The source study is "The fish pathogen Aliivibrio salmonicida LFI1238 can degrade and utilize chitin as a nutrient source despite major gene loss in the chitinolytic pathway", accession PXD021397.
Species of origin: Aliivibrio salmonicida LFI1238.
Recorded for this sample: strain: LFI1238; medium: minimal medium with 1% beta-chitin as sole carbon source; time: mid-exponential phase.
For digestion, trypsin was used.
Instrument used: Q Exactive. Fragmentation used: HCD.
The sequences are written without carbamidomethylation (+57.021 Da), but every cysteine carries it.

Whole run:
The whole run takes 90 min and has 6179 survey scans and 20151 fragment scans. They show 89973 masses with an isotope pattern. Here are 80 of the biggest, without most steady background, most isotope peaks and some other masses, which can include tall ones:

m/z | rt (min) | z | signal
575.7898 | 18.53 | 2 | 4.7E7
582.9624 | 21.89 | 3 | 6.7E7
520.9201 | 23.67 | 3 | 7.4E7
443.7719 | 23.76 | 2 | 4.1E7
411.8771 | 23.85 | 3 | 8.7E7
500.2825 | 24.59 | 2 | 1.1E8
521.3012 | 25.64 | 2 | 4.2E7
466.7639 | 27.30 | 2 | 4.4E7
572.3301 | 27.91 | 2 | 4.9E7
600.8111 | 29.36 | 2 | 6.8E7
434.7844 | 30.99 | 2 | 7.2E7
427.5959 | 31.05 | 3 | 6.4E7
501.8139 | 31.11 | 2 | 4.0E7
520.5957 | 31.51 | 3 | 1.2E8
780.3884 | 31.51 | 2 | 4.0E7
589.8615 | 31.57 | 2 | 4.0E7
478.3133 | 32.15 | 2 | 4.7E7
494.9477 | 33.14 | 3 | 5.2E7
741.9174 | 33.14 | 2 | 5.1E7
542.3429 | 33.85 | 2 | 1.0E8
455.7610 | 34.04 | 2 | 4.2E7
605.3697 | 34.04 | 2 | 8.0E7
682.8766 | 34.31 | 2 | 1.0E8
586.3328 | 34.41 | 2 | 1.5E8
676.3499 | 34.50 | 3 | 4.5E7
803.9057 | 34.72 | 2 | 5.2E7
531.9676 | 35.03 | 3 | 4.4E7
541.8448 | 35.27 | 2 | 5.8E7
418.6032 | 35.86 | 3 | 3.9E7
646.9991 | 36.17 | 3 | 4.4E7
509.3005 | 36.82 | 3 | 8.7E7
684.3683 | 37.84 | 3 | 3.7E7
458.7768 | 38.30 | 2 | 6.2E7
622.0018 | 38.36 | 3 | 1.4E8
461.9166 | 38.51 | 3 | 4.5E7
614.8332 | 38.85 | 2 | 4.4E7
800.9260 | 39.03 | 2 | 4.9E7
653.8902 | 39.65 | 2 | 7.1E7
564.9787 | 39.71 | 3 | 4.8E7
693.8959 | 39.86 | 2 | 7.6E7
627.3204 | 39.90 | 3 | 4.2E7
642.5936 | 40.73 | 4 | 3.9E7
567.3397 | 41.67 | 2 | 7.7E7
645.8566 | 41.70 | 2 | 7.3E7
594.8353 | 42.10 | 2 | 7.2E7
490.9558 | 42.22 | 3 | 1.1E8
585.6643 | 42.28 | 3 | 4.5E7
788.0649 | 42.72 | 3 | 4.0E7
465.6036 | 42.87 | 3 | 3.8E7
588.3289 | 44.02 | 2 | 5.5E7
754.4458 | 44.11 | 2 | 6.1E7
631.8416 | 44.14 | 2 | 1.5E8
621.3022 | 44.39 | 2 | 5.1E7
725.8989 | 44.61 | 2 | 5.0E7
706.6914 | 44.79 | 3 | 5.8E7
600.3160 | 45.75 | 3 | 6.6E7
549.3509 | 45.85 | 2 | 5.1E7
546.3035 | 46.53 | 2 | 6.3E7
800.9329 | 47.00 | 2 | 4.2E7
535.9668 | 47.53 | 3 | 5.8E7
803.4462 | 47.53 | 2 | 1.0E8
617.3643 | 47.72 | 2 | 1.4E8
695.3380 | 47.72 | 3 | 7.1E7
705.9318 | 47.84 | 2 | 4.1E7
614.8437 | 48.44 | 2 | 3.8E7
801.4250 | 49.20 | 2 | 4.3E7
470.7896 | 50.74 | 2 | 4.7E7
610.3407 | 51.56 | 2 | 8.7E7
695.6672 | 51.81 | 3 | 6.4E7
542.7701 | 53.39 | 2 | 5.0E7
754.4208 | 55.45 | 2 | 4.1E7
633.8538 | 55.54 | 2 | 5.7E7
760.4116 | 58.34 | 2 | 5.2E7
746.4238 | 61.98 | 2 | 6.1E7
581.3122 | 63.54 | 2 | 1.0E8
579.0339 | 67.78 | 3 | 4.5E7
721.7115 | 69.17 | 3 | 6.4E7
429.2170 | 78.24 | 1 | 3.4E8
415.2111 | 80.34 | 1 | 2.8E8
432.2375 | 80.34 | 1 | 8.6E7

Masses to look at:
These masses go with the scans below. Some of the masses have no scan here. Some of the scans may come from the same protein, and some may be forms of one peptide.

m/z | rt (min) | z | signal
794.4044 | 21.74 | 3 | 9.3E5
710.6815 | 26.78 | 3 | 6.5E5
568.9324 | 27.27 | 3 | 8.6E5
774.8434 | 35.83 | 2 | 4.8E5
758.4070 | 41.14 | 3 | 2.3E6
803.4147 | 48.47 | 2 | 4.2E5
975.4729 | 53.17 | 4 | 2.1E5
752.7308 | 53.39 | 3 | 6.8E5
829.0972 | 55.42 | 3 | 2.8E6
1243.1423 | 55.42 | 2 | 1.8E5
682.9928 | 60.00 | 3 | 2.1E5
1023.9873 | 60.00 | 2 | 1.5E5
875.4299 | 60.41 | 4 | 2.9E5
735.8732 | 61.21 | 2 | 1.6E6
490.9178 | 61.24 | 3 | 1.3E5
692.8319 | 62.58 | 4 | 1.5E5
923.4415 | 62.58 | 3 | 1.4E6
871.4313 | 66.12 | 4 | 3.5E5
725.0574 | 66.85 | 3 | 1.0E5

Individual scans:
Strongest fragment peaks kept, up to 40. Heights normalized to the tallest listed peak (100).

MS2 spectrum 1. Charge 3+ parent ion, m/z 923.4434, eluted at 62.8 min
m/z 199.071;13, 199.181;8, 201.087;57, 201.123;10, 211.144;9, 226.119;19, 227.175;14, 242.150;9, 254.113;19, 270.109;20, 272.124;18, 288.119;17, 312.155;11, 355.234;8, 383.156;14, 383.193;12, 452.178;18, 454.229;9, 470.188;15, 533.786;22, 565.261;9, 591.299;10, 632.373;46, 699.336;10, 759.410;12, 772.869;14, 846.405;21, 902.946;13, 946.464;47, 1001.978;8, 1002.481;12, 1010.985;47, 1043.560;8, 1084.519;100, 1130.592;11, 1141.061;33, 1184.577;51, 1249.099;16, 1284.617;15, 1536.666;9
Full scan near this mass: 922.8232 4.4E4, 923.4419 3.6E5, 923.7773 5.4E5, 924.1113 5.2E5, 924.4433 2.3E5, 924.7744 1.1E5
Best hit: EAAESLFESLFFSEDRYDLSTVGR
Certainty: 99%
From: DNA-directed RNA polymerase subunit beta (rpoB, B6ENR3)
Peak identities: 201.09 -> b2 | 201.12 -> int(SL) | 254.11 -> b3-H2O | 270.11 -> int(AES-H2O) | 272.12 -> b3 | 288.12 -> int(AES) | 383.16 -> b4-H2O | 470.19 -> b5-H2O | 533.79 -> y9^2 | 591.30 -> y10^2 | 632.37 -> y6 | 699.34 -> y12^2 | 772.87 -> y13^2 | 846.41 -> y14^2 | 902.95 -> y15^2 | 946.46 -> y16^2 | 1001.98 -> y17-H2O^2 | 1002.48 -> y17-NH3^2 | 1010.99 -> y17^2 | 1084.52 -> y18^2 | 1141.06 -> y19^2 | 1184.58 -> y20^2 | 1249.10 -> y21^2 | 1284.62 -> y22^2

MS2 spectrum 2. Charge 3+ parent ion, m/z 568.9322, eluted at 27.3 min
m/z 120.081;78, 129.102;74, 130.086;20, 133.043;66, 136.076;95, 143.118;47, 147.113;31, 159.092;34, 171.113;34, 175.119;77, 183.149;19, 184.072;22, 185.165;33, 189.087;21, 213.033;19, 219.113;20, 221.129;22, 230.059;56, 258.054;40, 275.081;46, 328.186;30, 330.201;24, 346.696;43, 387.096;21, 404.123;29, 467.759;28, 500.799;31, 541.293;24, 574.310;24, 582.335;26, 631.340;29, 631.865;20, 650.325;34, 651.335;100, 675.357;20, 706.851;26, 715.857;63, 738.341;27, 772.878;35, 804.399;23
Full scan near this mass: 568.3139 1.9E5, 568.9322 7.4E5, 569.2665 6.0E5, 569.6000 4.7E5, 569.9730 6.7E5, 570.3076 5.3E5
Best hit: CNEYGFLETPYRR
Certainty: 99%
From: DNA-directed RNA polymerase subunit beta (rpoB, B6ENR3)
Peak identities: 120.08 -> imm. F | 133.04 -> a1 | 136.08 -> imm. Y | 175.12 -> y1 | 258.05 -> b2-NH3 | 275.08 -> b2 | 346.70 -> y5^2 | 387.10 -> b3-NH3 | 404.12 -> b3 | 467.76 -> y7^2 | 541.29 -> y8^2 | 574.31 -> y4-NH3 | 651.34 -> y10^2 | 675.36 -> y5-NH3 | 706.85 -> y11-H2O^2 | 715.86 -> y11^2 | 772.88 -> y12^2 | 804.40 -> y6-NH3

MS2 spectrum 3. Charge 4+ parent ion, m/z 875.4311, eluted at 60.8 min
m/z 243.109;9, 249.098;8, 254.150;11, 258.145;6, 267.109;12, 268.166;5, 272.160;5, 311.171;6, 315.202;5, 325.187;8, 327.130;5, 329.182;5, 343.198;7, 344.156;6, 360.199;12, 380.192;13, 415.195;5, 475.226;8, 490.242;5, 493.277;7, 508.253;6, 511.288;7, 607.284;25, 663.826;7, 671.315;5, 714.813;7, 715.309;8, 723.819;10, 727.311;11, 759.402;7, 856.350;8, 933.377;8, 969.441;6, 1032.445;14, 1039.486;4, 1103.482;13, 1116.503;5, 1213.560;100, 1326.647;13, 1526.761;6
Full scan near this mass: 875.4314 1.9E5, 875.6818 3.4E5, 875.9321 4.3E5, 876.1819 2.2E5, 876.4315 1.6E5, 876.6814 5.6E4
Best hit: EHIQYM[+15.9949]DVATNQVVSVAASLIPFLEHDDANR
Certainty: 99%
From: DNA-directed RNA polymerase subunit beta (rpoB, B6ENR3)
Peak identities: 243.11 -> y6^3 | 249.10 -> b2-H2O | 254.15 -> int(VAT-H2O) | 258.15 -> int(SVA) | 267.11 -> b2 | 272.16 -> int(VAT) | 329.18 -> int(SVAA) | 343.20 -> int(AASL) | 344.16 -> int(TNQ) | 360.20 -> y3 | 380.19 -> b3 | 415.20 -> int(ATNQ) | 475.23 -> y4 | 490.24 -> b4-H2O | 508.25 -> b4 | 607.28 -> y10^2 | 663.83 -> y11^2 | 671.32 -> b5 | 714.81 -> b12-H2O^2 | 715.31 -> b12-NH3^2 | 723.82 -> b12^2 | 727.31 -> y6 | 856.35 -> y7 | 933.38 -> b7 | 969.44 -> y8 | 1032.45 -> b8 | 1039.49 -> b9-CH4SO | 1103.48 -> b9 | 1116.50 -> y9 | 1213.56 -> y10 | 1326.65 -> y11 | 1526.76 -> y13

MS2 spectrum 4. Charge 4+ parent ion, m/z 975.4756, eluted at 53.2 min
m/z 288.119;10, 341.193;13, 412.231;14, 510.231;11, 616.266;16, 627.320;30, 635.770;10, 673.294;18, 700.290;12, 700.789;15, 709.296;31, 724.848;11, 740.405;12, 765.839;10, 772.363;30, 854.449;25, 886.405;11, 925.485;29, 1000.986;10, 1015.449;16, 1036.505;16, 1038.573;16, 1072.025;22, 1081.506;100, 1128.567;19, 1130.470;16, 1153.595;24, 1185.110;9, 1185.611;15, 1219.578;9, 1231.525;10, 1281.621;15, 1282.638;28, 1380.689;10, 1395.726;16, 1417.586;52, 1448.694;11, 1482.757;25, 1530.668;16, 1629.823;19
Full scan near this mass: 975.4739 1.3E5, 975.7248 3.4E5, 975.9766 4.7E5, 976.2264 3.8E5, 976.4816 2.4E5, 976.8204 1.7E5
Best hit: VASHDYVNEDTGEIIIAANQEFSLEDLANLSQAGHK
Certainty: 99%
From: DNA-directed RNA polymerase subunit beta (rpoB, B6ENR3)
Peak identities: 288.12 -> int(TGE) | 341.19 -> y3 | 412.23 -> y4 | 510.23 -> b5 | 616.27 -> b11^2 | 627.32 -> y6 | 635.77 -> b12-H2O^2 | 673.29 -> b6 | 700.29 -> b13-H2O^2 | 700.79 -> b13-NH3^2 | 709.30 -> b13^2 | 740.41 -> y7 | 765.84 -> b14^2 | 772.36 -> b7 | 854.45 -> y8 | 886.41 -> b8 | 925.49 -> y9 | 1000.99 -> y18^2 | 1015.45 -> b9 | 1036.51 -> y19^2 | 1038.57 -> y10 | 1072.03 -> y20^2 | 1128.57 -> y21^2 | 1130.47 -> b10 | 1153.60 -> y11 | 1185.11 -> y22^2 | 1185.61 -> y22^2 13C | 1231.53 -> b11 | 1282.64 -> y12 | 1395.73 -> y13 | 1417.59 -> b13 | 1482.76 -> y14 | 1530.67 -> b14 | 1629.82 -> y15

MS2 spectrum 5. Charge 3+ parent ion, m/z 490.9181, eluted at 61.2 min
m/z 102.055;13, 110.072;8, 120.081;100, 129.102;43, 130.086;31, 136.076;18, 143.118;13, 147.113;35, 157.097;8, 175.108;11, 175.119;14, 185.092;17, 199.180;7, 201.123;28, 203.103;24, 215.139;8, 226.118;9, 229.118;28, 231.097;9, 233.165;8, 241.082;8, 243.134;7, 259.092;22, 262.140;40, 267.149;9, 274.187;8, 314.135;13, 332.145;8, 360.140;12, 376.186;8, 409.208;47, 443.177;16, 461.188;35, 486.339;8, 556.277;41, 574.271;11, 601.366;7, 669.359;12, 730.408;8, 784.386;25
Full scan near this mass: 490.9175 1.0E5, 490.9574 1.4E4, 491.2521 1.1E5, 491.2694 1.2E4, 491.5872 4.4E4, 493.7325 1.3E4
Best hit: TTEEILDLFFDK
Certainty: 99%
From: DNA-directed RNA polymerase subunit beta (rpoB, B6ENR3)
Peak identities: 102.06 -> imm. E | 120.08 -> imm. F | 129.10 -> y1-H2O | 130.09 -> y1-NH3 | 147.11 -> y1 | 175.11 -> a2 | 185.09 -> b2-H2O | 201.12 -> int(LD-CO) | 203.10 -> b2 | 215.14 -> int(EI-CO) | 229.12 -> int(LD) | 231.10 -> int(TE) | 241.08 -> int(EE-H2O) | 243.13 -> int(EI) | 259.09 -> int(EE) | 262.14 -> y2 | 314.14 -> b3-H2O | 332.15 -> b3 | 360.14 -> int(TEE) | 376.19 -> int(DLF) | 409.21 -> y3 | 443.18 -> b4-H2O | 461.19 -> b4 | 556.28 -> y4 | 574.27 -> b5 | 669.36 -> y5 | 784.39 -> y6

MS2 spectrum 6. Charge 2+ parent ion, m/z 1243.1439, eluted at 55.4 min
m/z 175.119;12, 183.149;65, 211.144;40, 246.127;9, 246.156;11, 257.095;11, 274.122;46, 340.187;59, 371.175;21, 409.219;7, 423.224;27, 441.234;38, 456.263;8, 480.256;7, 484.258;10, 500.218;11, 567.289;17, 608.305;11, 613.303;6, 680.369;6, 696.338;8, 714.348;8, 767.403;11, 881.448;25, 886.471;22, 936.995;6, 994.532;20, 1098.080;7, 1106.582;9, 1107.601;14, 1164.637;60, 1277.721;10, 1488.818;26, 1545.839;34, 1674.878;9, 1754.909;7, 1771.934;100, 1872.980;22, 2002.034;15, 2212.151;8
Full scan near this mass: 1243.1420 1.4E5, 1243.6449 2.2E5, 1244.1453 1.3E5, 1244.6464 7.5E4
Best hit: LCPIETPEGPNIGLINSLSAYAR
Certainty: 99%
From: DNA-directed RNA polymerase subunit beta (rpoB, B6ENR3)
Peak identities: 175.12 -> y1 | 183.15 -> int(PI-CO) | 211.14 -> int(PI) | 246.13 -> a2 | 246.16 -> y2 | 274.12 -> b2 | 340.19 -> int(PIE) | 371.18 -> b3 | 409.22 -> y3 | 441.23 -> int(PIET) | 456.26 -> a4 | 480.26 -> y4 | 484.26 -> b4 | 500.22 -> int(CPIE) | 567.29 -> y5 | 608.31 -> int(PEGPNI) | 613.30 -> b5 | 680.37 -> y6 | 696.34 -> b6-H2O | 714.35 -> b6 | 767.40 -> y7 | 881.45 -> y8 | 886.47 -> y17^2 | 937.00 -> y18^2 | 994.53 -> y9 | 1098.08 -> y21-NH3^2 | 1106.58 -> y21^2 | 1164.64 -> y11 | 1277.72 -> y12 | 1488.82 -> y14 | 1545.84 -> y15 | 1674.88 -> y16 | 1754.91 -> y17-NH3 | 1771.93 -> y17 | 1872.98 -> y18 | 2002.03 -> y19 | 2212.15 -> y21

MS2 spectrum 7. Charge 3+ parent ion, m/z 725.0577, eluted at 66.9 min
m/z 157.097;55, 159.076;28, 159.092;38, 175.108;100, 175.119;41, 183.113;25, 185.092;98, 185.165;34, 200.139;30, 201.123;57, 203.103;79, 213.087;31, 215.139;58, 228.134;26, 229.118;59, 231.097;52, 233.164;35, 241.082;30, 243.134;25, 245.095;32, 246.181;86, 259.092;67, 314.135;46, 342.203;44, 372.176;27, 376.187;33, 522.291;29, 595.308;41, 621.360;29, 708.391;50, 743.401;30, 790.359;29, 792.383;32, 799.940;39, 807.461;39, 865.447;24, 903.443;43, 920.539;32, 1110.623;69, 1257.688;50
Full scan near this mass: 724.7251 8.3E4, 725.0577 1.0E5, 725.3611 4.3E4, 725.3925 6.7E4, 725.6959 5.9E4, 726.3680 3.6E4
Best hit: TTEEILDLFFDKVVFEVK via the M+1 peak
Certainty: 90%
From: DNA-directed RNA polymerase subunit beta (rpoB, B6ENR3)
Peak identities: 175.11 -> a2 | 185.09 -> b2-H2O | 203.10 -> b2 | 246.18 -> y2 | 314.14 -> b3-H2O | 342.20 -> int(ILD) | 372.18 -> int(EEI) | 376.19 -> int(DLF) | 522.29 -> y4 | 621.36 -> y5 | 743.40 -> y12^2 | 799.94 -> y13^2 | 1110.62 -> y9 | 1257.69 -> y10

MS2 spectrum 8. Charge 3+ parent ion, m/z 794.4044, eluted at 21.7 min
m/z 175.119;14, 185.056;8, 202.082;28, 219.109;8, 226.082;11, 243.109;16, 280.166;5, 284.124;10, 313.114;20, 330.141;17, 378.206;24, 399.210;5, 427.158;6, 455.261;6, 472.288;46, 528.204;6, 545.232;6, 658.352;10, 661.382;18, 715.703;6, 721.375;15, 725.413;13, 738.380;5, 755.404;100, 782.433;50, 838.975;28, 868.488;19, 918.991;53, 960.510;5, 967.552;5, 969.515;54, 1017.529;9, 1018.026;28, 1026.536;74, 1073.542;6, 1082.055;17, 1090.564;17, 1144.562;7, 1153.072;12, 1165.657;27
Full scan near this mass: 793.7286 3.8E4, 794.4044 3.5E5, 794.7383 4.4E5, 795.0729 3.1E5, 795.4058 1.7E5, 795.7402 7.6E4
Best hit: SNQNTCINQRPTVLPGEPVTR
Certainty: 99%
From: DNA-directed RNA polymerase subunit beta (rpoB, B6ENR3)
Peak identities: 175.12 -> y1 | 185.06 -> b2-NH3 | 202.08 -> b2 | 243.11 -> int(NQ) | 284.12 -> int(PGE) | 313.11 -> b3-NH3 | 330.14 -> b3 | 378.21 -> y7^2 | 399.21 -> int(NQR) | 427.16 -> b4-NH3 | 455.26 -> y4-NH3 | 472.29 -> y4 | 528.20 -> b5-NH3 | 545.23 -> b5 | 658.35 -> y6 | 661.38 -> y12^2 | 725.41 -> y13^2 | 738.38 -> y7-NH3 | 755.40 -> y7 | 782.43 -> y14^2 | 838.98 -> y15^2 | 868.49 -> y8 | 918.99 -> y16^2 | 960.51 -> y17-H2O^2 | 967.55 -> y9 | 969.52 -> y17^2 | 1017.53 -> y18-H2O^2 | 1018.03 -> y18-NH3^2 | 1026.54 -> y18^2 | 1082.06 -> y19-NH3^2 | 1090.56 -> y19^2 | 1165.66 -> y11

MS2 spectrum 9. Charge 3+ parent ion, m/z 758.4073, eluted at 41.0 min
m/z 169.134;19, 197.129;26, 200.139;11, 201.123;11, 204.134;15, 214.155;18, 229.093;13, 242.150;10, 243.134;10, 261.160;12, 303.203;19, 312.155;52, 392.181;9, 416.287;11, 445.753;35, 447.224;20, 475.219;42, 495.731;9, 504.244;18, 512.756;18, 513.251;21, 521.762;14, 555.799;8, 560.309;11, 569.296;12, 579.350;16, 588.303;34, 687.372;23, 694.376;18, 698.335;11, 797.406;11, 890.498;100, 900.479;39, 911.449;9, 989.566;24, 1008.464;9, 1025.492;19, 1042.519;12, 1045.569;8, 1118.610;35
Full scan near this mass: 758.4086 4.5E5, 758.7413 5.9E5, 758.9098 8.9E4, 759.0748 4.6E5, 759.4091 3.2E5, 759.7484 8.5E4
Best hit: QLTKDEVNNIEVPVDYIVGK
Certainty: 99%
From: DNA-directed RNA polymerase subunit beta (rpoB, B6ENR3)
Peak identities: 169.13 -> int(VP-CO) | 197.13 -> int(VP) | 204.13 -> y2 | 214.16 -> a2 | 229.09 -> int(NN) | 242.15 -> b2 | 243.13 -> int(IE) | 303.20 -> y3 | 312.16 -> int(PVD) | 392.18 -> int(DYI) | 416.29 -> y4 | 445.75 -> y8^2 | 475.22 -> int(PVDY) | 512.76 -> b9-H2O^2 | 513.25 -> b9-NH3^2 | 521.76 -> b9^2 | 569.30 -> b5-NH3 | 579.35 -> y5 | 588.30 -> int(PVDYI) | 687.37 -> int(PVDYIV) | 694.38 -> y6 | 698.34 -> b6-NH3 | 797.41 -> b7-NH3 | 890.50 -> y8 | 911.45 -> b8-NH3 | 989.57 -> y9 | 1025.49 -> b9-NH3 | 1042.52 -> b9 | 1118.61 -> y10

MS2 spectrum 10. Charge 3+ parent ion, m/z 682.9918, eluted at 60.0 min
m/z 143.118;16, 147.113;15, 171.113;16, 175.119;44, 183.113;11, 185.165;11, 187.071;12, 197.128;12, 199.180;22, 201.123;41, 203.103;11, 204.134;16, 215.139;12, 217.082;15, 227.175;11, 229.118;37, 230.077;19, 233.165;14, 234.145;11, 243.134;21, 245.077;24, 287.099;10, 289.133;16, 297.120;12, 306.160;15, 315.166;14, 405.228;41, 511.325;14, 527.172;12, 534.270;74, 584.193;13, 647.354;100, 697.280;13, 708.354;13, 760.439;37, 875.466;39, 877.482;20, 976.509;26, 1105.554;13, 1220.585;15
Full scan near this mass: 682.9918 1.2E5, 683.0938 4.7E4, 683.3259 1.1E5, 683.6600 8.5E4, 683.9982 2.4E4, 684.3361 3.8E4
Best hit: DNGEGAGILDETDIIEVMR
Certainty: 99%
From: DNA-directed RNA polymerase subunit beta (rpoB, B6ENR3)
Peak identities: 143.12 -> int(GI-CO) | 171.11 -> int(GI) | 175.12 -> y1 | 187.07 -> int(GE) | 199.18 -> int(IL-CO) | 201.12 -> int(LD-CO) | 215.14 -> int(IE-CO) | 217.08 -> int(TD) | 227.18 -> int(IL) | 229.12 -> int(LD) | 230.08 -> b2 | 243.13 -> int(IE) | 245.08 -> int(DE) | 287.10 -> b3 | 289.13 -> y2-NH3 | 306.16 -> y2 | 405.23 -> y3 | 527.17 -> b6-NH3 | 534.27 -> y4 | 584.19 -> b7-NH3 | 647.35 -> y5 | 697.28 -> b8-NH3 | 760.44 -> y6 | 875.47 -> y7 | 976.51 -> y8 | 1105.55 -> y9 | 1220.59 -> y10

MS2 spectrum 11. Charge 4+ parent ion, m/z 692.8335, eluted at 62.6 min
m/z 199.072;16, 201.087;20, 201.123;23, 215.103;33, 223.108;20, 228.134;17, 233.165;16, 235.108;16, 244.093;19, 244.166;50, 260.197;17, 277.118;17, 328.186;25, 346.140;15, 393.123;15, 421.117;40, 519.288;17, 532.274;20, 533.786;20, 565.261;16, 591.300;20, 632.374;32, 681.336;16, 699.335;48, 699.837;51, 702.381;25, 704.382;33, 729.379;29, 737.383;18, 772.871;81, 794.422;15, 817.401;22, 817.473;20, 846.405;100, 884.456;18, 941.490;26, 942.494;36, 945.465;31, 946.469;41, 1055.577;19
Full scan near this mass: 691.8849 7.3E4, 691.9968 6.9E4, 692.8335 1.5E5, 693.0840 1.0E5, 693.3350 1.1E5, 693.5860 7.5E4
The same neutral mass as scan 1, in a different charge state and at about the same time. Recurring here: that scan's b2, y6, y9^2, y10^2, y12^2, y13^2, y14^2 and y16^2.
Best hit: EAAESLFESLFFSEDRYDLSTVGR
Certainty: 90%
From: DNA-directed RNA polymerase subunit beta (rpoB, B6ENR3)
Peak identities: 201.09 -> b2 | 519.29 -> y5 | 533.79 -> y9^2 | 591.30 -> y10^2 | 632.37 -> y6 | 699.34 -> y12^2 | 699.84 -> y12^2 13C | 772.87 -> y13^2 | 846.41 -> y14^2 | 946.47 -> y16^2
Probably co-isolated: SYDFDQLFIGADGIDLER [z=3] - 532.27 -> y4 | 702.38 -> y6 | 817.40 -> y7 | 945.47 -> y9

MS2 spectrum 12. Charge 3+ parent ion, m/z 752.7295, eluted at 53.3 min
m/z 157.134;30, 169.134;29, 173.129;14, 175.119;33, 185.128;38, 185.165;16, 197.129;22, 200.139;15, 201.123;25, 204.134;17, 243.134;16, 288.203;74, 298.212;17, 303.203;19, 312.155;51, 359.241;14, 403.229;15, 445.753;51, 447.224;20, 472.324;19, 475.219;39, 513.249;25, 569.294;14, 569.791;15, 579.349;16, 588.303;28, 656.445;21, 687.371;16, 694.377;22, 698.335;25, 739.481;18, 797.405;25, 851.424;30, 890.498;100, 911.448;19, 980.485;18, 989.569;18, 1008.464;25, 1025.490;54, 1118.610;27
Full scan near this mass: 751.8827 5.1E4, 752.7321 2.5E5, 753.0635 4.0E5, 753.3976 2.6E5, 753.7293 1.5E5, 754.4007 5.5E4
Compared with scan 9, this peptide measures about 17.03 Da lighter. Recurring here: that scan's y2, y3, y5, y6, y8, y8^2, y9 and y10. Moved by the same mass, divided by the ion's charge: scan 9's b9 to 1025.49, b9^2 to 513.25.
Best hit: [-17.0265]-QLTKDEVNNIEVPVDYIVGK
Certainty: 99%
From: DNA-directed RNA polymerase subunit beta (rpoB, B6ENR3)
Peak identities: 197.13 -> a2 | 204.13 -> y2 | 243.13 -> int(IE) | 303.20 -> y3 | 312.16 -> int(PVD) | 445.75 -> y8^2 | 447.22 -> b8-H2O^2 | 475.22 -> int(PVDY) | 513.25 -> b9^2 | 569.29 -> b5 | 569.79 -> b10^2 | 579.35 -> y5 | 588.30 -> int(PVDYI) | 687.37 -> int(PVDYIV) | 694.38 -> y6 | 698.34 -> b6 | 797.41 -> b7 | 890.50 -> y8 | 911.45 -> b8 | 989.57 -> y9 | 1008.46 -> b9-NH3 | 1025.49 -> b9 | 1118.61 -> y10

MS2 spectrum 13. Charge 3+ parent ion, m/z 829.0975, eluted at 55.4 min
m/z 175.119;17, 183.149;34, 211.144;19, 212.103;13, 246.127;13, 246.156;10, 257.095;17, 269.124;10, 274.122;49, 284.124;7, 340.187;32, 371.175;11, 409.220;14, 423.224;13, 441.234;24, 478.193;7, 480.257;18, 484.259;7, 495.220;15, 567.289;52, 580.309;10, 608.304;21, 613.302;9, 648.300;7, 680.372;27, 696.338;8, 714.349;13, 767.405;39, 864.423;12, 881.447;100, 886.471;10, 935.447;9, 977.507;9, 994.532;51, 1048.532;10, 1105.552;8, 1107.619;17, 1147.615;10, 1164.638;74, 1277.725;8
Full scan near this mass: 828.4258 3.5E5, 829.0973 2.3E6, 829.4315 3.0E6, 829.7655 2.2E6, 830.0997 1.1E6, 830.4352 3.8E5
Same neutral mass as scan 6, in a different charge state and at about the same time. Shared peaks include scan 6's y5, y6, y7, y8, y9, y11, y12 and y17^2.
Best hit: LCPIETPEGPNIGLINSLSAYAR
Certainty: 99%
From: DNA-directed RNA polymerase subunit beta (rpoB, B6ENR3)
Peak identities: 175.12 -> y1 | 183.15 -> int(PI-CO) | 211.14 -> int(PI) | 212.10 -> int(PN) | 246.13 -> a2 | 246.16 -> y2 | 269.12 -> int(GPN) | 274.12 -> b2 | 284.12 -> int(PEG) | 340.19 -> int(PIE) | 371.18 -> b3 | 409.22 -> y3 | 441.23 -> int(PIET) | 480.26 -> y4 | 484.26 -> b4 | 495.22 -> int(PEGPN) | 567.29 -> y5 | 608.30 -> int(PEGPNI) | 613.30 -> b5 | 680.37 -> y6 | 696.34 -> b6-H2O | 714.35 -> b6 | 767.41 -> y7 | 864.42 -> y8-NH3 | 881.45 -> y8 | 886.47 -> y17^2 | 977.51 -> y9-NH3 | 994.53 -> y9 | 1107.62 -> y10 | 1147.62 -> y11-NH3 | 1164.64 -> y11 | 1277.73 -> y12

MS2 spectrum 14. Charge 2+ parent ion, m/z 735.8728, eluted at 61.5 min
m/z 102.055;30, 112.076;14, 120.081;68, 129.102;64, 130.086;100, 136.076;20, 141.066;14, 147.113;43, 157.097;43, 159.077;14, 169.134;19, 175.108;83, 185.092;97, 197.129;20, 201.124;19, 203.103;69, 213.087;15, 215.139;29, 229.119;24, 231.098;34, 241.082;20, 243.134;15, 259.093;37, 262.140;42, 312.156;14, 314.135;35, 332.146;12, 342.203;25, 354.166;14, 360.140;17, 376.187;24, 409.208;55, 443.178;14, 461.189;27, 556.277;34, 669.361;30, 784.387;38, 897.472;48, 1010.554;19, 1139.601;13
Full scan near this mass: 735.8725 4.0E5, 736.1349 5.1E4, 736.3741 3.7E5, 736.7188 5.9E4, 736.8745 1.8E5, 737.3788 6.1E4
Same neutral mass as scan 5, in a different charge state and at about the same time. The peaks in common include that scan's b3, b4, y1, y2, y3, y4, y5 and y6.
Best hit: TTEEILDLFFDK
Certainty: 99%
From: DNA-directed RNA polymerase subunit beta (rpoB, B6ENR3)
Peak identities: 102.06 -> imm. E | 120.08 -> imm. F | 129.10 -> y1-H2O | 130.09 -> y1-NH3 | 147.11 -> y1 | 175.11 -> a2 | 185.09 -> b2-H2O | 201.12 -> int(LD-CO) | 203.10 -> b2 | 213.09 -> int(TE-H2O) | 215.14 -> int(EI-CO) | 229.12 -> int(LD) | 231.10 -> int(TE) | 241.08 -> int(EE-H2O) | 243.13 -> int(EI) | 259.09 -> int(EE) | 262.14 -> y2 | 314.14 -> b3-H2O | 332.15 -> b3 | 342.20 -> int(ILD) | 360.14 -> int(TEE) | 376.19 -> int(DLF) | 409.21 -> y3 | 443.18 -> b4-H2O | 461.19 -> b4 | 556.28 -> y4 | 669.36 -> y5 | 784.39 -> y6 | 897.47 -> y7 | 1010.55 -> y8 | 1139.60 -> y9

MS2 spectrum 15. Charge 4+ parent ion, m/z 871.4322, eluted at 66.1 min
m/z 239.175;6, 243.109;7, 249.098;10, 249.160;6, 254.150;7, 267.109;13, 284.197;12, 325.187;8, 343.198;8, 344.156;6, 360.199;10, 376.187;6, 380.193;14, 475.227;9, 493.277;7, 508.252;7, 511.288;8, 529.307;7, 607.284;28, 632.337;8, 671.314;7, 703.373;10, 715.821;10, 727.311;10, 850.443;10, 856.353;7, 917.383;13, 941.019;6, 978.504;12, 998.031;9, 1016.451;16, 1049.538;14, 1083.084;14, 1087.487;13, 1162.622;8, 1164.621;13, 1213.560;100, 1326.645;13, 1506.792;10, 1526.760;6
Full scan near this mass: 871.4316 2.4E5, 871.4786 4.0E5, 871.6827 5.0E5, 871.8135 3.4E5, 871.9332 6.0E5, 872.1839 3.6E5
Relative to scan 3, this peptide measures about 16.00 Da lighter. Shared peaks include scan 3's y4, y6, y6^3, y7, y10, y10^2, y11 and y13. Moved by the same mass, divided by the ion's charge: that scan's b7 to 917.38, b8 to 1016.45, b9 to 1087.49, b12^2 to 715.82.
Best hit: EHIQYMDVATNQVVSVAASLIPFLEHDDANR
Certainty: 99%
From: DNA-directed RNA polymerase subunit beta (rpoB, B6ENR3)
Peak identities: 243.11 -> y6^3 | 249.10 -> b2-H2O | 267.11 -> b2 | 343.20 -> int(AASL) | 344.16 -> int(TNQ) | 360.20 -> y3 | 380.19 -> b3 | 475.23 -> y4 | 508.25 -> b4 | 607.28 -> y10^2 | 671.31 -> b5 | 715.82 -> b12^2 | 727.31 -> y6 | 856.35 -> y7 | 917.38 -> b7 | 1016.45 -> b8 | 1087.49 -> b9 | 1213.56 -> y10 | 1326.65 -> y11 | 1526.76 -> y13

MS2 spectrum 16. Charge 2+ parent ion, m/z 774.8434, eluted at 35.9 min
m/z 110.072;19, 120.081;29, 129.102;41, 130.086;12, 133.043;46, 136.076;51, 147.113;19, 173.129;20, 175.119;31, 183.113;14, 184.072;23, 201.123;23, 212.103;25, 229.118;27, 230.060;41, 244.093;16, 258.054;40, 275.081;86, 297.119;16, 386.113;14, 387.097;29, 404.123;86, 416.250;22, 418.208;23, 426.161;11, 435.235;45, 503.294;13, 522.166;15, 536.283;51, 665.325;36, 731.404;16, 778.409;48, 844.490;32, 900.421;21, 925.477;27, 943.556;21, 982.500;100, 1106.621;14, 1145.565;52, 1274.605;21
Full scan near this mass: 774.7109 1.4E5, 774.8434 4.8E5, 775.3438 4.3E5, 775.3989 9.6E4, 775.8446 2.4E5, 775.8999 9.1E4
Compared with scan 2, this peptide measures about 156.10 Da lighter. The peaks in common include that scan's b2, b3 and y1.
Best hit: CNEYGFLETPYR
Certainty: 99%
From: DNA-directed RNA polymerase subunit beta (rpoB, B6ENR3)
Peak identities: 120.08 -> imm. F | 133.04 -> a1 | 136.08 -> imm. Y | 175.12 -> y1 | 244.09 -> int(NE) | 258.05 -> b2-NH3 | 275.08 -> b2 | 386.11 -> b3-H2O | 387.10 -> b3-NH3 | 404.12 -> b3 | 418.21 -> y3-NH3 | 435.24 -> y3 | 536.28 -> y4 | 665.33 -> y5 | 778.41 -> y6 | 925.48 -> y7 | 982.50 -> y8 | 1145.57 -> y9 | 1274.61 -> y10

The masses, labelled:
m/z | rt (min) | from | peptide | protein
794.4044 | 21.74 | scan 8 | SNQNTCINQRPTVLPGEPVTR | rpoB
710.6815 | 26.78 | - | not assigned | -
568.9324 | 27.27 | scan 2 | CNEYGFLETPYRR | rpoB
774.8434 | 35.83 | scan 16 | CNEYGFLETPYR | rpoB
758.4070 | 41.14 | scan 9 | QLTKDEVNNIEVPVDYIVGK | rpoB
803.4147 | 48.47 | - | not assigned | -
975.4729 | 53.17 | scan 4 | VASHDYVNEDTGEIIIAANQEFSLEDLANLSQAGHK | rpoB
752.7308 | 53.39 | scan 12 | [-17.0265]-QLTKDEVNNIEVPVDYIVGK | rpoB
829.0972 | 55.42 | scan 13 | LCPIETPEGPNIGLINSLSAYAR | rpoB
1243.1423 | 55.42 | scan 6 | LCPIETPEGPNIGLINSLSAYAR | rpoB
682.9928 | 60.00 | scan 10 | DNGEGAGILDETDIIEVMR | rpoB
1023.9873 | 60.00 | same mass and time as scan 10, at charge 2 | DNGEGAGILDETDIIEVMR | rpoB
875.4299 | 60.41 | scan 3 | EHIQYM[+15.9949]DVATNQVVSVAASLIPFLEHDDANR | rpoB
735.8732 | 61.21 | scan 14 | TTEEILDLFFDK | rpoB
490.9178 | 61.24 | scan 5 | TTEEILDLFFDK | rpoB
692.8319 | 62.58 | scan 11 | EAAESLFESLFFSEDRYDLSTVGR | rpoB
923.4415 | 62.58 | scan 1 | EAAESLFESLFFSEDRYDLSTVGR | rpoB
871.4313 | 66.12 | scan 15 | EHIQYMDVATNQVVSVAASLIPFLEHDDANR | rpoB
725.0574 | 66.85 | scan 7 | TTEEILDLFFDKVVFEVK via the M+1 peak | rpoB

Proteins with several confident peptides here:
- Scans 1, 2, 3, 4, 5, 6, 7, 8, 9, 10, 11, 12, 13, 14, 15 and 16: 11 peptides of DNA-directed RNA polymerase subunit beta (rpoB, B6ENR3). These scans cover residues 216-233, 276-331, 379-402, 412-430, 558-593, 648-678 and 759-779 of its 1342 residues.